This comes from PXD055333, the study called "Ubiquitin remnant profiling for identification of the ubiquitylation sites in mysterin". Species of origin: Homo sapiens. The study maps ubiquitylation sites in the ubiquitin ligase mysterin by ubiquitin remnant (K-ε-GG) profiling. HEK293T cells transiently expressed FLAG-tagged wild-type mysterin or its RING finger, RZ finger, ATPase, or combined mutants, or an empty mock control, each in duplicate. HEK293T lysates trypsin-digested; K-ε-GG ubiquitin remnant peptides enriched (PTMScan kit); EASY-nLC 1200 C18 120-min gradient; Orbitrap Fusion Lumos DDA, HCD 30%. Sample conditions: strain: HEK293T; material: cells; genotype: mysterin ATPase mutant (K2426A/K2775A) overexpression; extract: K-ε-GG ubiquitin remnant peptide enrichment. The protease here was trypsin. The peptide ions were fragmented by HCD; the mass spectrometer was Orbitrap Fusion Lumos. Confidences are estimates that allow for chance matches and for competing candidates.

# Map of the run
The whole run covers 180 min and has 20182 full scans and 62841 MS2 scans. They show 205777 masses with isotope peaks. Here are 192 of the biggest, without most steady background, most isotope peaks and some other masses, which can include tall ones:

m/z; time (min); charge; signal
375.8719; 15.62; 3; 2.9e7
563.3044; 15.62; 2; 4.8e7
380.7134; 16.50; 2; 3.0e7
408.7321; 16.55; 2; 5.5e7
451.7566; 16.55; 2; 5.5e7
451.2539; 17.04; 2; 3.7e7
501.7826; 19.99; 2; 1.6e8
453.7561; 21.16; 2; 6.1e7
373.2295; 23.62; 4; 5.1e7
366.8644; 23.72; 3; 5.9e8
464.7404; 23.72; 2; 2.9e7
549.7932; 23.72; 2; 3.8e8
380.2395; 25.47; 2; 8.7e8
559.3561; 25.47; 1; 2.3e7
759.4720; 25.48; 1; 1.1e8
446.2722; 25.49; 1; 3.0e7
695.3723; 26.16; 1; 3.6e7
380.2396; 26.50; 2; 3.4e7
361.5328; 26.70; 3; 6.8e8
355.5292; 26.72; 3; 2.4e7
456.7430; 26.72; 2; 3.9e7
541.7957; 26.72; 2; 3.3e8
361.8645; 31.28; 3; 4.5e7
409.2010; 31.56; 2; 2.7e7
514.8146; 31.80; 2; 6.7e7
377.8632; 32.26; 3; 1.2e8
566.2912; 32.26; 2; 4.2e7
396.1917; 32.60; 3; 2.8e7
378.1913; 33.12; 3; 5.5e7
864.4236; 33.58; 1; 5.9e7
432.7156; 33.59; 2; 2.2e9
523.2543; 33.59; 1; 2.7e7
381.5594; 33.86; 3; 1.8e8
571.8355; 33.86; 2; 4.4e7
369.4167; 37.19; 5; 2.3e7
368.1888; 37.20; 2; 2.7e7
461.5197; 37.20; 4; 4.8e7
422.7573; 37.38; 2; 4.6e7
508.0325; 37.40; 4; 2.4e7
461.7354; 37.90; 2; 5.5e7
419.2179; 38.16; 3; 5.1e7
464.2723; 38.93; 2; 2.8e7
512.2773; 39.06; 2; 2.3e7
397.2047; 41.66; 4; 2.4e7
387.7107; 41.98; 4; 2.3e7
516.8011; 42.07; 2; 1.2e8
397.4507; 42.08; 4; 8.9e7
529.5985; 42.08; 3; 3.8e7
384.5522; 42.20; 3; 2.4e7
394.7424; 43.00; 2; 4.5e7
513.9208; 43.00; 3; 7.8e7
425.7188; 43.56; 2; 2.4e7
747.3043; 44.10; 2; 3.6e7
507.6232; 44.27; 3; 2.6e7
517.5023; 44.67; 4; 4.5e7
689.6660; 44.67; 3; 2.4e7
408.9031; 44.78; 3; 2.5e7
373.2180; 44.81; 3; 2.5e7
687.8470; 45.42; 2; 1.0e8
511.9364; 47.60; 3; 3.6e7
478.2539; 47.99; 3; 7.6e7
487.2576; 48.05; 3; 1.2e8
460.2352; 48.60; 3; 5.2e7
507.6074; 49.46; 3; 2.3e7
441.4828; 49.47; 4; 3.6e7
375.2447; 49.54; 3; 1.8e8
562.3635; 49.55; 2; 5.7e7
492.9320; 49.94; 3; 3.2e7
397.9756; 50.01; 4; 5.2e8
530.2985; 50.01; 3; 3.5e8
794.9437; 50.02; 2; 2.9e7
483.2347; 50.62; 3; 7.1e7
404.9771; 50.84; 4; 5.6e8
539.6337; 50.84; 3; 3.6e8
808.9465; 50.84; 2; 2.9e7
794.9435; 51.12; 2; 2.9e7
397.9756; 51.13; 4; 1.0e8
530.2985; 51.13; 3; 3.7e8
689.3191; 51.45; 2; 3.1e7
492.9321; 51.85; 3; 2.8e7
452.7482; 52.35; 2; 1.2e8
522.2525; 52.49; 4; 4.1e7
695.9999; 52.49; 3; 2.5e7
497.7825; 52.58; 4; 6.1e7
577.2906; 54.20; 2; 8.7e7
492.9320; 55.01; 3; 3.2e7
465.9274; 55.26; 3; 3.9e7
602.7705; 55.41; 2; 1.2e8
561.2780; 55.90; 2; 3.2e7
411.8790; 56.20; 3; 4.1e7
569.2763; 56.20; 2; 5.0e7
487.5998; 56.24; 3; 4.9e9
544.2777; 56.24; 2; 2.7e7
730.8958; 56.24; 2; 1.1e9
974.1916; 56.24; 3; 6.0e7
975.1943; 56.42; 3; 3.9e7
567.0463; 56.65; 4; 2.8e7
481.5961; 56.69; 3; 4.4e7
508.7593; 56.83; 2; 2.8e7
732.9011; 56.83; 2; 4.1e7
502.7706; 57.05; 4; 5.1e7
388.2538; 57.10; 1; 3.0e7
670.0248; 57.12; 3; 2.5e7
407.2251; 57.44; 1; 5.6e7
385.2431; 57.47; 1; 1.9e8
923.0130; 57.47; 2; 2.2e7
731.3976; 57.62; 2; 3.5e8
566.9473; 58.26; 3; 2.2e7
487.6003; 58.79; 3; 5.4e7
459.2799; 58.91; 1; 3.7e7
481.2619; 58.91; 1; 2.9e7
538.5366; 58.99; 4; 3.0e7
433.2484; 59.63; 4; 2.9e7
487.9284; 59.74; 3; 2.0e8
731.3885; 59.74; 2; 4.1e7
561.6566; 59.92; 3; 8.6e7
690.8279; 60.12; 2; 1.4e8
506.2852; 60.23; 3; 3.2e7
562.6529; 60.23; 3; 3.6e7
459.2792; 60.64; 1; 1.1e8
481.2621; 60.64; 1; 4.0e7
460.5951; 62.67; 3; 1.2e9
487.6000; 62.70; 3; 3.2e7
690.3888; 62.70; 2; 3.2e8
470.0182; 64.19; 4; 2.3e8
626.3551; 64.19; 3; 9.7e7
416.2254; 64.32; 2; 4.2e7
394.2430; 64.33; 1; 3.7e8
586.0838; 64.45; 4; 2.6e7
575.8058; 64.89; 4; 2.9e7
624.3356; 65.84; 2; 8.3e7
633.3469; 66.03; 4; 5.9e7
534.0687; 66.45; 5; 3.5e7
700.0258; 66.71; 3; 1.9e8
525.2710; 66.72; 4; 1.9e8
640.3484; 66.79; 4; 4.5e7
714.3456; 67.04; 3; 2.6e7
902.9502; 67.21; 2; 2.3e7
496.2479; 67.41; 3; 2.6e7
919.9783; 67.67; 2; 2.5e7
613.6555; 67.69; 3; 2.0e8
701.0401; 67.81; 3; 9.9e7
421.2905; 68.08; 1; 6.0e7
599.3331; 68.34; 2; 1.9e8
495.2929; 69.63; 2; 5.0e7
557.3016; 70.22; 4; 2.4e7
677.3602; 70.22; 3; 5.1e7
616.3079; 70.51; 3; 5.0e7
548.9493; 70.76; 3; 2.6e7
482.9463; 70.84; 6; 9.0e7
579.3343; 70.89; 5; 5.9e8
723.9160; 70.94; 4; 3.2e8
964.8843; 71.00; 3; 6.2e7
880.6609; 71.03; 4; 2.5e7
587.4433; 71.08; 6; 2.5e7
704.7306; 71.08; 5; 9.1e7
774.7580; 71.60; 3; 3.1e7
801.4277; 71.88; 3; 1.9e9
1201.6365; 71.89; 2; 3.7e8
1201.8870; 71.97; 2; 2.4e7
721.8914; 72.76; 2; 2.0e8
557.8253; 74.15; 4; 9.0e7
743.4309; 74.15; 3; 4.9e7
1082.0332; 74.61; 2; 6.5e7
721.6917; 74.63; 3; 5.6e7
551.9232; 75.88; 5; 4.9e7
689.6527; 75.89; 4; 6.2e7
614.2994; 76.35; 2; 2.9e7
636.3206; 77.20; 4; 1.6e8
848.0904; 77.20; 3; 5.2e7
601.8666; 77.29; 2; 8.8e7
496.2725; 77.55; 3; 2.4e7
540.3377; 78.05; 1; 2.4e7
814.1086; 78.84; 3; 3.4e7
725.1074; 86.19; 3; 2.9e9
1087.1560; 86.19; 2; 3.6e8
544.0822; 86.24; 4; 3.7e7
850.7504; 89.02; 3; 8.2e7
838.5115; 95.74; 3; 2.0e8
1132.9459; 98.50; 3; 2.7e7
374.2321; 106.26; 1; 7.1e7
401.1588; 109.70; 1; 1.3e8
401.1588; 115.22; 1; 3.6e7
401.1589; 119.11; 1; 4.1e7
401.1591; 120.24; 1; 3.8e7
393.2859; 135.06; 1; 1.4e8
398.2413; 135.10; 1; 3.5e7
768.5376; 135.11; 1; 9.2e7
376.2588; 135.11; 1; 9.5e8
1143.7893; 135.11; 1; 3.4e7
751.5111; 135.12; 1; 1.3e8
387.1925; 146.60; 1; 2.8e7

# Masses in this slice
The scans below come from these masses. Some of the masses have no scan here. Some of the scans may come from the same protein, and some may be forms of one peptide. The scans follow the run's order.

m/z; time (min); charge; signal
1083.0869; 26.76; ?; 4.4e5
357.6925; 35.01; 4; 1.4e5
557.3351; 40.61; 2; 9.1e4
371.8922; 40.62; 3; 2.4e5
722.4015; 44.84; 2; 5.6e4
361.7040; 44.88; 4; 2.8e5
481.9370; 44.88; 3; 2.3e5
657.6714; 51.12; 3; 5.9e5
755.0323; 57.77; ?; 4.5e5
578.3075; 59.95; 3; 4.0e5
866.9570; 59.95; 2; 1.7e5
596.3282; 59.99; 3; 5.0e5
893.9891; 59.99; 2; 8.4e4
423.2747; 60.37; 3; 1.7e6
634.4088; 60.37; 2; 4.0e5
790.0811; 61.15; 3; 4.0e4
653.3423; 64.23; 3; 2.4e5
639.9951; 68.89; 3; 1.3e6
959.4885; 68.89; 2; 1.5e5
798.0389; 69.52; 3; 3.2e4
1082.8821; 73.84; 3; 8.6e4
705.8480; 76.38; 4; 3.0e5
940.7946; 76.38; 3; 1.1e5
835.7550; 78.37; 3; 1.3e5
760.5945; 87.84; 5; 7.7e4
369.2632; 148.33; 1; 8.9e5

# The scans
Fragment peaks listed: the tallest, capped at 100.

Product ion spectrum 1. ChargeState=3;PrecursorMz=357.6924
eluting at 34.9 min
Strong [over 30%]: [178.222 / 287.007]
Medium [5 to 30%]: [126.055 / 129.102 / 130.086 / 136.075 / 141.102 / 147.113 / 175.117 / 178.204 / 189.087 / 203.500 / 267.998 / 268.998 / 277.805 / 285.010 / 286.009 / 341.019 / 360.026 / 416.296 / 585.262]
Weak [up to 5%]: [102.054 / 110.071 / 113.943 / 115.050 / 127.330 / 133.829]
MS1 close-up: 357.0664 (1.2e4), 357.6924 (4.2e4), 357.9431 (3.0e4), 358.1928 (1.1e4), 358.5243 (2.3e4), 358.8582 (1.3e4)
Candidate sequences: unassigned

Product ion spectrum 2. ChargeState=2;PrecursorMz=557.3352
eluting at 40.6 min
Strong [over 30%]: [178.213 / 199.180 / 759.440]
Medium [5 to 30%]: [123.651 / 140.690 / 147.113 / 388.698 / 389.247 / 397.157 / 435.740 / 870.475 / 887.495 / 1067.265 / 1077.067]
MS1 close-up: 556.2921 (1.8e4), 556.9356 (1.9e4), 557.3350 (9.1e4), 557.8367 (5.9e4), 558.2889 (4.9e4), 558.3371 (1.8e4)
Candidate sequences:
1) ILQLQEK(gg)K	very high
From: Transcription termination factor 2 (TTF2, Q9UNY4)
Fragment assignments:
147.113,y1
389.247,y2
759.440,y5
887.495,y6
870.475,y6-NH3
435.740,y6-NH3++
199.180,a2

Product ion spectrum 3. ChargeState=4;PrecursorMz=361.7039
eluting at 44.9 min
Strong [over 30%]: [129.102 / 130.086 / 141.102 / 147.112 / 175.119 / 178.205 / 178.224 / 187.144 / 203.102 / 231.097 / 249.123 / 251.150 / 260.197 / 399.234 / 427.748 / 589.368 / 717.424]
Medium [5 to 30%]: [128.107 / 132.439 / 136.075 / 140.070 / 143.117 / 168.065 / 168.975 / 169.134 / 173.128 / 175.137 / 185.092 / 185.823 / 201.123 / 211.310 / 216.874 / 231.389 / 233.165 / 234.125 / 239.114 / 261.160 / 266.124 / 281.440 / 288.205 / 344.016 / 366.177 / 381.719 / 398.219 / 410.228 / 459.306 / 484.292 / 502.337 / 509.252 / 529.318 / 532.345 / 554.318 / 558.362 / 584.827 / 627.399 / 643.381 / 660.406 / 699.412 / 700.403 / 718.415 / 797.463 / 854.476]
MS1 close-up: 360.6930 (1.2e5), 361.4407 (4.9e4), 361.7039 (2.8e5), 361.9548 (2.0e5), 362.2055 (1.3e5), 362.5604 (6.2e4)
Candidate sequences:
1) VTEFLHQSK(gg)LK	very high
From: Progesterone-induced-blocking factor 1 (PIBF1, Q8WXW3)
Fragment assignments:
147.112,y1
260.197,y2
502.337,y3
589.368,y4
717.424,y5
854.476,y6
427.748,y6++
484.292,y7++
201.123,b2
129.102,y1-H2O
130.086,y1-NH3
699.412,y5-H2O
700.403,y5-NH3
173.128,a2
398.219,int FLH

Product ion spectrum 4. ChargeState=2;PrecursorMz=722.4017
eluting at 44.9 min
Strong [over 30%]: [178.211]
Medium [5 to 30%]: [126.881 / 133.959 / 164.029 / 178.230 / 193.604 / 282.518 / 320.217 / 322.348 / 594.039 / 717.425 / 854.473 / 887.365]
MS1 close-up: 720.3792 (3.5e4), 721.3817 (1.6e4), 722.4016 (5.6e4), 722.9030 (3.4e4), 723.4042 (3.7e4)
Candidate sequences:
1) VTEFLHQSK(gg)LK	low
From: Progesterone-induced-blocking factor 1 (PIBF1, Q8WXW3), if the peptide is right
Fragment assignments:
717.425,y5
854.473,y6

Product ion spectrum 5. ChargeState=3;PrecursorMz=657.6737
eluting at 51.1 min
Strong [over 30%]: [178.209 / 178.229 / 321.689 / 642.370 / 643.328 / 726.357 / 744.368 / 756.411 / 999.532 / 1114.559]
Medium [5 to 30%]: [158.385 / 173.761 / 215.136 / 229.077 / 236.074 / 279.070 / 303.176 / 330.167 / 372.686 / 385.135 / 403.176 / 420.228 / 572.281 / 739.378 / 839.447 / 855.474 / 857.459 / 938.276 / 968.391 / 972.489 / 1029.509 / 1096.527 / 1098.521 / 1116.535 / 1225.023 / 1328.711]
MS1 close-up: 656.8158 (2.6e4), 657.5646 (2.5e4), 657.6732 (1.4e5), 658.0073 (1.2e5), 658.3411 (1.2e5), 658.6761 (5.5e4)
Candidate sequences:
1) HGLTYATIDGSVNPK(gg)QR	very high
From: Transcription termination factor 2 (TTF2, Q9UNY4)
Fragment assignments:
303.176,y2
642.370,y4
321.689,y4++
756.411,y5
855.474,y6
999.532,y8
1114.559,y9
1328.711,y11
572.281,b5
643.328,b6
744.368,b7
372.686,b7++
857.459,b8
972.489,b9
1029.509,b10
1116.535,b11
739.378,y5-NH3
726.357,b7-H2O
839.447,b8-H2O
420.228,b8-H2O++
1098.521,b11-H2O
330.167,int TID

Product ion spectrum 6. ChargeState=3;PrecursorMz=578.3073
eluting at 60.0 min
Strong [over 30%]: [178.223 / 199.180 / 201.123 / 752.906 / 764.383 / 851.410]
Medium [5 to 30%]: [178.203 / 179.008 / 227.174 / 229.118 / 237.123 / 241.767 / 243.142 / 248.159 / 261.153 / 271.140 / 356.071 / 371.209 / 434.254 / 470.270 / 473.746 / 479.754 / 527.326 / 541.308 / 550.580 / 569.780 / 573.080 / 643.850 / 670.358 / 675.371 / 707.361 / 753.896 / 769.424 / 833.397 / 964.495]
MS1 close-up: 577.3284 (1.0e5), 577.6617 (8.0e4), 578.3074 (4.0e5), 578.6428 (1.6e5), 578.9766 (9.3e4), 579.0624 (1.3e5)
Candidate sequences:
1) DLAK(gg)QVLSGSGESVTK	very high
From: Transcription termination factor 2 (TTF2, Q9UNY4)
Fragment assignments:
248.159,y2
434.254,y4
707.361,y7
764.383,y8
851.410,y9
964.495,y10
752.906,y14++
229.118,b2
670.358,b5
769.424,b6
833.397,y9-H2O
473.746,y10-H2O++
201.123,a2
470.270,int K(gg)QV
541.308,int AK(gg)QV

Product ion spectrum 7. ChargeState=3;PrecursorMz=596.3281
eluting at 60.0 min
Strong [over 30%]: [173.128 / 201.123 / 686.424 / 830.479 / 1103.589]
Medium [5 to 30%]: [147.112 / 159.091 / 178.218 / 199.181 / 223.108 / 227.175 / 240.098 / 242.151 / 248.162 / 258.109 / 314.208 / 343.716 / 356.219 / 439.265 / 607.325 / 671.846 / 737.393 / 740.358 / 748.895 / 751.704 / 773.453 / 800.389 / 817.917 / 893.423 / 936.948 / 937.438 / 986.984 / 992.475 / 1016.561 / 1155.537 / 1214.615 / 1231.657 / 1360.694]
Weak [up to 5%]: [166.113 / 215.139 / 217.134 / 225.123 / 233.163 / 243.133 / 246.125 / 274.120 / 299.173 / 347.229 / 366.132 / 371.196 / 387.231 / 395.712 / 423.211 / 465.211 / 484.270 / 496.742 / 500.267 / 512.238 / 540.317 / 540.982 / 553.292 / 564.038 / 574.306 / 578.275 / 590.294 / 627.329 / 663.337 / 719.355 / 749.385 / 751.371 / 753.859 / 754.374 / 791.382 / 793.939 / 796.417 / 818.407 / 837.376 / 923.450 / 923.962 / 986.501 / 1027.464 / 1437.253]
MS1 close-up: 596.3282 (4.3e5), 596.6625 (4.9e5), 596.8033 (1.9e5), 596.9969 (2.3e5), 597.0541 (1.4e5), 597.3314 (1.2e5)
Candidate sequences:
1) TVIIEQSWGSPK(gg)VTK	very high
From: 60 kDa heat shock protein, mitochondrial (HSPD1, P10809)
Fragment assignments:
147.112,y1
248.162,y2
347.229,y3
686.424,y5
343.716,y5++
773.453,y6
387.231,y6++
830.479,y7
1016.561,y8
1103.589,y9
1231.657,y10
1360.694,y11
737.393,y12++
793.939,y13++
201.123,b2
314.208,b3
500.267,y8-NH3++
1214.615,y10-NH3
607.325,y10-H2O++
671.846,y11-H2O++
173.128,a2
199.181,int II-CO
215.139,int IE-CO
225.123,int IE-H2O
227.175,int II
240.098,int EQ-H2O
243.133,int IE
246.125,int SW-CO
258.109,int EQ
274.120,int SW
356.219,int IIE
371.196,int IEQ
540.317,int PK(gg)VT
159.091,immonium W

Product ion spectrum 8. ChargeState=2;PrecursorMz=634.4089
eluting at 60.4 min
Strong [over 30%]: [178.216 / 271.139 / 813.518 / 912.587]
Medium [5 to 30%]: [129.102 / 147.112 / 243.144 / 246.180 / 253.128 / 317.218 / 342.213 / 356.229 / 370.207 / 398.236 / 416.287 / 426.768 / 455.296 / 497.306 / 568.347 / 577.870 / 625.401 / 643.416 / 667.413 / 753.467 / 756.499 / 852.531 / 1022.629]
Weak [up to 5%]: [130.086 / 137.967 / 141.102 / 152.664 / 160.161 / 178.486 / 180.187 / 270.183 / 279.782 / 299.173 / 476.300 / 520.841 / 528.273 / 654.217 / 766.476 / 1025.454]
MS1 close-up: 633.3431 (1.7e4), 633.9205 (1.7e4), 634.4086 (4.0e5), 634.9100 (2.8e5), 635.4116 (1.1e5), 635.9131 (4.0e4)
Candidate sequences:
1) LK(gg)VGLQVVAVK	very high
From: 60 kDa heat shock protein, mitochondrial (HSPD1, P10809)
Fragment assignments:
147.112,y1
246.180,y2
317.218,y3
416.287,y4
643.416,y6
756.499,y7
813.518,y8
912.587,y9
577.870,y10++
356.229,b2
455.296,b3
625.401,b5
753.467,b6
852.531,b7
426.768,b7++
476.300,b8++
1022.629,b9
129.102,y1-H2O
130.086,y1-NH3
270.183,int VGL
299.173,int GLQ
342.213,int K(gg)V

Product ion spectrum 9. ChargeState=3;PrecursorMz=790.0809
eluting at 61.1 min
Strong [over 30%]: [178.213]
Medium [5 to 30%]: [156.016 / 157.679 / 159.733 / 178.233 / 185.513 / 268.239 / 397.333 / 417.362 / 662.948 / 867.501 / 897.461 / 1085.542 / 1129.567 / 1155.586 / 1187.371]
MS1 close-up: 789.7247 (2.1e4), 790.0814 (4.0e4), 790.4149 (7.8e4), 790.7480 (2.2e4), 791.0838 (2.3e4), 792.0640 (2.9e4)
Candidate sequences:
1) YGLK(gg)HLAEEKPDGLINEATR	low
2) YGLKHLAEEK(gg)PDGLINEATR	very low
From: Zinc-regulated GTPase metalloprotein activator 1B (ZNG1B, Q8IUF1), if the peptide is right
Fragment assignments for the first candidate:
1085.542,y10
1155.586,b9

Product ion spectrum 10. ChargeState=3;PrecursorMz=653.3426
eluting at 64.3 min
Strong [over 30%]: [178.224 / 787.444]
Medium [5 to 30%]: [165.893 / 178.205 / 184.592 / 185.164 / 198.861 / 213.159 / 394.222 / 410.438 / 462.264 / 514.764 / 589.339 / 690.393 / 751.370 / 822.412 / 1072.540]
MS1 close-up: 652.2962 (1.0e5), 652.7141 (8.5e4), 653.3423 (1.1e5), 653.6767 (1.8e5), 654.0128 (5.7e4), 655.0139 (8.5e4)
Candidate sequences:
1) VLFSYGYGANVPTTAK(gg)R	high
From: Progesterone-induced-blocking factor 1 (PIBF1, Q8WXW3)
Fragment assignments:
589.339,y4
690.393,y5
787.444,y6
394.222,y6++
213.159,b2
185.164,a2

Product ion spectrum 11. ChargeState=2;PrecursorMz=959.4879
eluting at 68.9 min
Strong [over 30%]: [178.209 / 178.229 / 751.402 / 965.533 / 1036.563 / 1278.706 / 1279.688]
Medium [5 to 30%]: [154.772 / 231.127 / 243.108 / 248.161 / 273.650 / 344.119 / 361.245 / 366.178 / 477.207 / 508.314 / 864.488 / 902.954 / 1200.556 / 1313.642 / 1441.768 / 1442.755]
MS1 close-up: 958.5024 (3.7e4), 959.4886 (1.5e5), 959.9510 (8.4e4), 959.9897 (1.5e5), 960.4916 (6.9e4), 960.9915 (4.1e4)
Candidate sequences:
1) FSNQYK(gg)ATIGADFLTK	very high
From: Ras-related protein Rab-7a (RAB7A, P51149)
Fragment assignments:
248.161,y2
361.245,y3
508.314,y4
751.402,y7
864.488,y8
965.533,y9
1036.563,y10
1278.706,y11
1441.768,y12
477.207,b4
243.108,int NQ

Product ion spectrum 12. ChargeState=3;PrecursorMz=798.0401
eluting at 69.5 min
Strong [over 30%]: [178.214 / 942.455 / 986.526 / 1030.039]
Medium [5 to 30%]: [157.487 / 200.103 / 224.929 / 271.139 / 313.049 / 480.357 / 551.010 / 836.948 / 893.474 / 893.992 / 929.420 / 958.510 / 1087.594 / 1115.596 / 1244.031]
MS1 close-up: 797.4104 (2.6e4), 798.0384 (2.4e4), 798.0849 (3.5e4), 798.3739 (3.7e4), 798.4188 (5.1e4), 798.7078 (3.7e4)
Candidate sequences:
1) AQAWC(cam)YSK(gg)NNIPYFETSAK	low
From: Ras-related protein Rab-7a (RAB7A, P51149), if the peptide is right
Fragment assignments:
942.455,y8
200.103,b2
271.139,b3
929.420,b14++

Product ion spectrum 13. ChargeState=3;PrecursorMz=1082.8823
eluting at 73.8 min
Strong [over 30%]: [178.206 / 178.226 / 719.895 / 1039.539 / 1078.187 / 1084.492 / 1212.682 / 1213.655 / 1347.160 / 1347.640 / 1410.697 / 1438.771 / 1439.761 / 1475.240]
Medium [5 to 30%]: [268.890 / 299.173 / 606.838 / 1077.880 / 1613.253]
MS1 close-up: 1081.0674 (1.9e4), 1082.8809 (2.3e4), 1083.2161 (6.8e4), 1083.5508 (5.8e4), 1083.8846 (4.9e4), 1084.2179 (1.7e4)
Candidate sequences:
1) NALKQETEVELYNEFPEPIK(gg)LDKNDR	very low
2) NALKQETEVELYNEFPEPIKLDK(gg)NDR	very low
From: Ras-related protein Rab-7a (RAB7A, P51149), if the peptide is right
Fragment assignments for the first candidate:
1212.682,y9
606.838,y9++
1438.771,y11
719.895,y11++
1410.697,y22++
299.173,b3

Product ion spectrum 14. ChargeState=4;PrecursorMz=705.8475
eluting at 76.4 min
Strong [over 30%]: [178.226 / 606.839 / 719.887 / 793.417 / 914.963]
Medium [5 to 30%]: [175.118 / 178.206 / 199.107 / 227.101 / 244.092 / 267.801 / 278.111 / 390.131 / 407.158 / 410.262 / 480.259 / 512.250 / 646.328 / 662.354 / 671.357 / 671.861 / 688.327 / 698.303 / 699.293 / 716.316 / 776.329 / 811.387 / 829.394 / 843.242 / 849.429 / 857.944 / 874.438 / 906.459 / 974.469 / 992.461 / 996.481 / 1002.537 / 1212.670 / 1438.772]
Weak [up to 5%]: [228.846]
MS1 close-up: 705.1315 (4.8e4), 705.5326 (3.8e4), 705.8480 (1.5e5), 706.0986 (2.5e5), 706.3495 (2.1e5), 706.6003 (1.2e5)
Candidate sequences:
1) QETEVELYNEFPEPIKLDK(gg)NDR	very high
From: Ras-related protein Rab-7a (RAB7A, P51149)
Fragment assignments:
175.118,y1
646.328,y4
874.438,y6
1002.537,y7
1212.670,y9
606.839,y9++
671.357,y10++
1438.772,y11
719.887,y11++
480.259,y11+++
793.417,y12++
857.944,y13++
914.963,y14++
996.481,y15++
716.316,b6
829.394,b7
992.461,b8
662.354,y10-H2O++
849.429,y13-NH3++
906.459,y14-NH3++
698.303,b6-H2O
699.293,b6-NH3
811.387,b7-H2O
199.107,int PE-CO
227.101,int PE
244.092,int NE
278.111,int YN
407.158,int YNE
671.861,y10++ isotope

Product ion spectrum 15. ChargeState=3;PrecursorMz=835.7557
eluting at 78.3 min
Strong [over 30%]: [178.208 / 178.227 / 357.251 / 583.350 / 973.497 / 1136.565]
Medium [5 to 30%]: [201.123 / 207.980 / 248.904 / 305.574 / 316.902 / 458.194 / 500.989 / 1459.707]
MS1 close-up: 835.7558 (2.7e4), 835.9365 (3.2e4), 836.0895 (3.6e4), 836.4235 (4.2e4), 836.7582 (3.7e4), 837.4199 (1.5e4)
Candidate sequences:
1) NALK(gg)QETEVELYNEFPEPIK	low
From: Ras-related protein Rab-7a (RAB7A, P51149), if the peptide is right
Fragment assignments:
357.251,y3
583.350,y5
973.497,y8
1136.565,y9

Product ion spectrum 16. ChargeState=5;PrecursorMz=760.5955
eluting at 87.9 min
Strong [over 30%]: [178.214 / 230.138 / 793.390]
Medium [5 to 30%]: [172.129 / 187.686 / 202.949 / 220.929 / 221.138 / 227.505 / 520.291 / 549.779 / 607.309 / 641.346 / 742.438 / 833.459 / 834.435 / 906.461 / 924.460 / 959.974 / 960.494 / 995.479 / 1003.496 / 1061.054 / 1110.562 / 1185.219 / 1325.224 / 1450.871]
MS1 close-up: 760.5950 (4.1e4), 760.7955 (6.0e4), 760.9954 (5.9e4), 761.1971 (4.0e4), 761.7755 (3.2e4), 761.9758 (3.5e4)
Candidate sequences:
1) QSKPVTTPEEIAQVATISAN(deam)GDKEIGNIISDAMK(gg)K	low
2) QSKPVTTPEEIAQVATISANGDKEIGN(deam)IISDAMK(gg)K	very low
From: 60 kDa heat shock protein, mitochondrial (HSPD1, P10809), if the peptide is right
Fragment assignments for the first candidate:
520.291,y3
793.390,y6
906.461,y7
924.460,y16++
959.974,y17++
1003.496,y18++
1110.562,y20++
641.346,b12++

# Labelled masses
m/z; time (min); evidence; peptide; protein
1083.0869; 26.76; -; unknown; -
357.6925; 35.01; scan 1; unknown; -
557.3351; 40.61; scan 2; ILQLQEK(gg)K; TTF2
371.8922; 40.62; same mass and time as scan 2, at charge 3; ILQLQEK(gg)K; TTF2
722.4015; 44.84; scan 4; VTEFLHQSK(gg)LK (uncertain); PIBF1, if the peptide is right
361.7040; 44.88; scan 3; VTEFLHQSK(gg)LK; PIBF1
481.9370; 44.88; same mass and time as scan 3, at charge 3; VTEFLHQSK(gg)LK; PIBF1
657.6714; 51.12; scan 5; HGLTYATIDGSVNPK(gg)QR; TTF2
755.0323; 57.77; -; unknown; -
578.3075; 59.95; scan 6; DLAK(gg)QVLSGSGESVTK; TTF2
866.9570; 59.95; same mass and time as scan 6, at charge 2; DLAK(gg)QVLSGSGESVTK; TTF2
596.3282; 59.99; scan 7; TVIIEQSWGSPK(gg)VTK; HSPD1
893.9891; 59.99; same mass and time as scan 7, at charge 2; TVIIEQSWGSPK(gg)VTK; HSPD1
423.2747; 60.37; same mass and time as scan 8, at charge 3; LK(gg)VGLQVVAVK; HSPD1
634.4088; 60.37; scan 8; LK(gg)VGLQVVAVK; HSPD1
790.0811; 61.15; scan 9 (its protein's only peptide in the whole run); YGLK(gg)HLAEEKPDGLINEATR (only a guess); ZNG1B, if the peptide is right (rests on one peptide)
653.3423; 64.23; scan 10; VLFSYGYGANVPTTAK(gg)R; PIBF1
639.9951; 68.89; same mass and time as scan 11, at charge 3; FSNQYK(gg)ATIGADFLTK; RAB7A
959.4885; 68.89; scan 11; FSNQYK(gg)ATIGADFLTK; RAB7A
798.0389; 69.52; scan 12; AQAWC(cam)YSK(gg)NNIPYFETSAK (uncertain); RAB7A, if the peptide is right
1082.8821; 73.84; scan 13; NALKQETEVELYNEFPEPIK(gg)LDKNDR (only a guess); RAB7A, if the peptide is right
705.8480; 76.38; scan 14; QETEVELYNEFPEPIKLDK(gg)NDR; RAB7A
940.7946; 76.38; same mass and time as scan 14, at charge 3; QETEVELYNEFPEPIKLDK(gg)NDR; RAB7A
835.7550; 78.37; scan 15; NALK(gg)QETEVELYNEFPEPIK (uncertain); RAB7A, if the peptide is right
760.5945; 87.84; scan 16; QSKPVTTPEEIAQVATISAN(deam)GDKEIGNIISDAMK(gg)K (uncertain); HSPD1, if the peptide is right
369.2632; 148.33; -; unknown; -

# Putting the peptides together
- Scans 2, 5 and 6: 3 peptides of Transcription termination factor 2 (TTF2, Q9UNY4). These scans cover residues 1032-1048, 1126-1133 and 1135-1150 of its 1162 residues.
- Scans 3 and 10: 2 peptides of Progesterone-induced-blocking factor 1 (PIBF1, Q8WXW3). These scans cover residues 453-463 and 556-572 of its 757 residues. Scan 4 may belong here too.
- Scans 7 and 8: 2 peptides of 60 kDa heat shock protein, mitochondrial (HSPD1, P10809). These scans cover residues 61-75 and 291-301 of its 573 residues. Scan 16 may belong here too.
- Scans 11 and 14: 2 peptides of Ras-related protein Rab-7a (RAB7A, P51149). These scans cover residues 33-48 and 176-197 of its 207 residues. Scans 12, 13 and 15 may belong here too.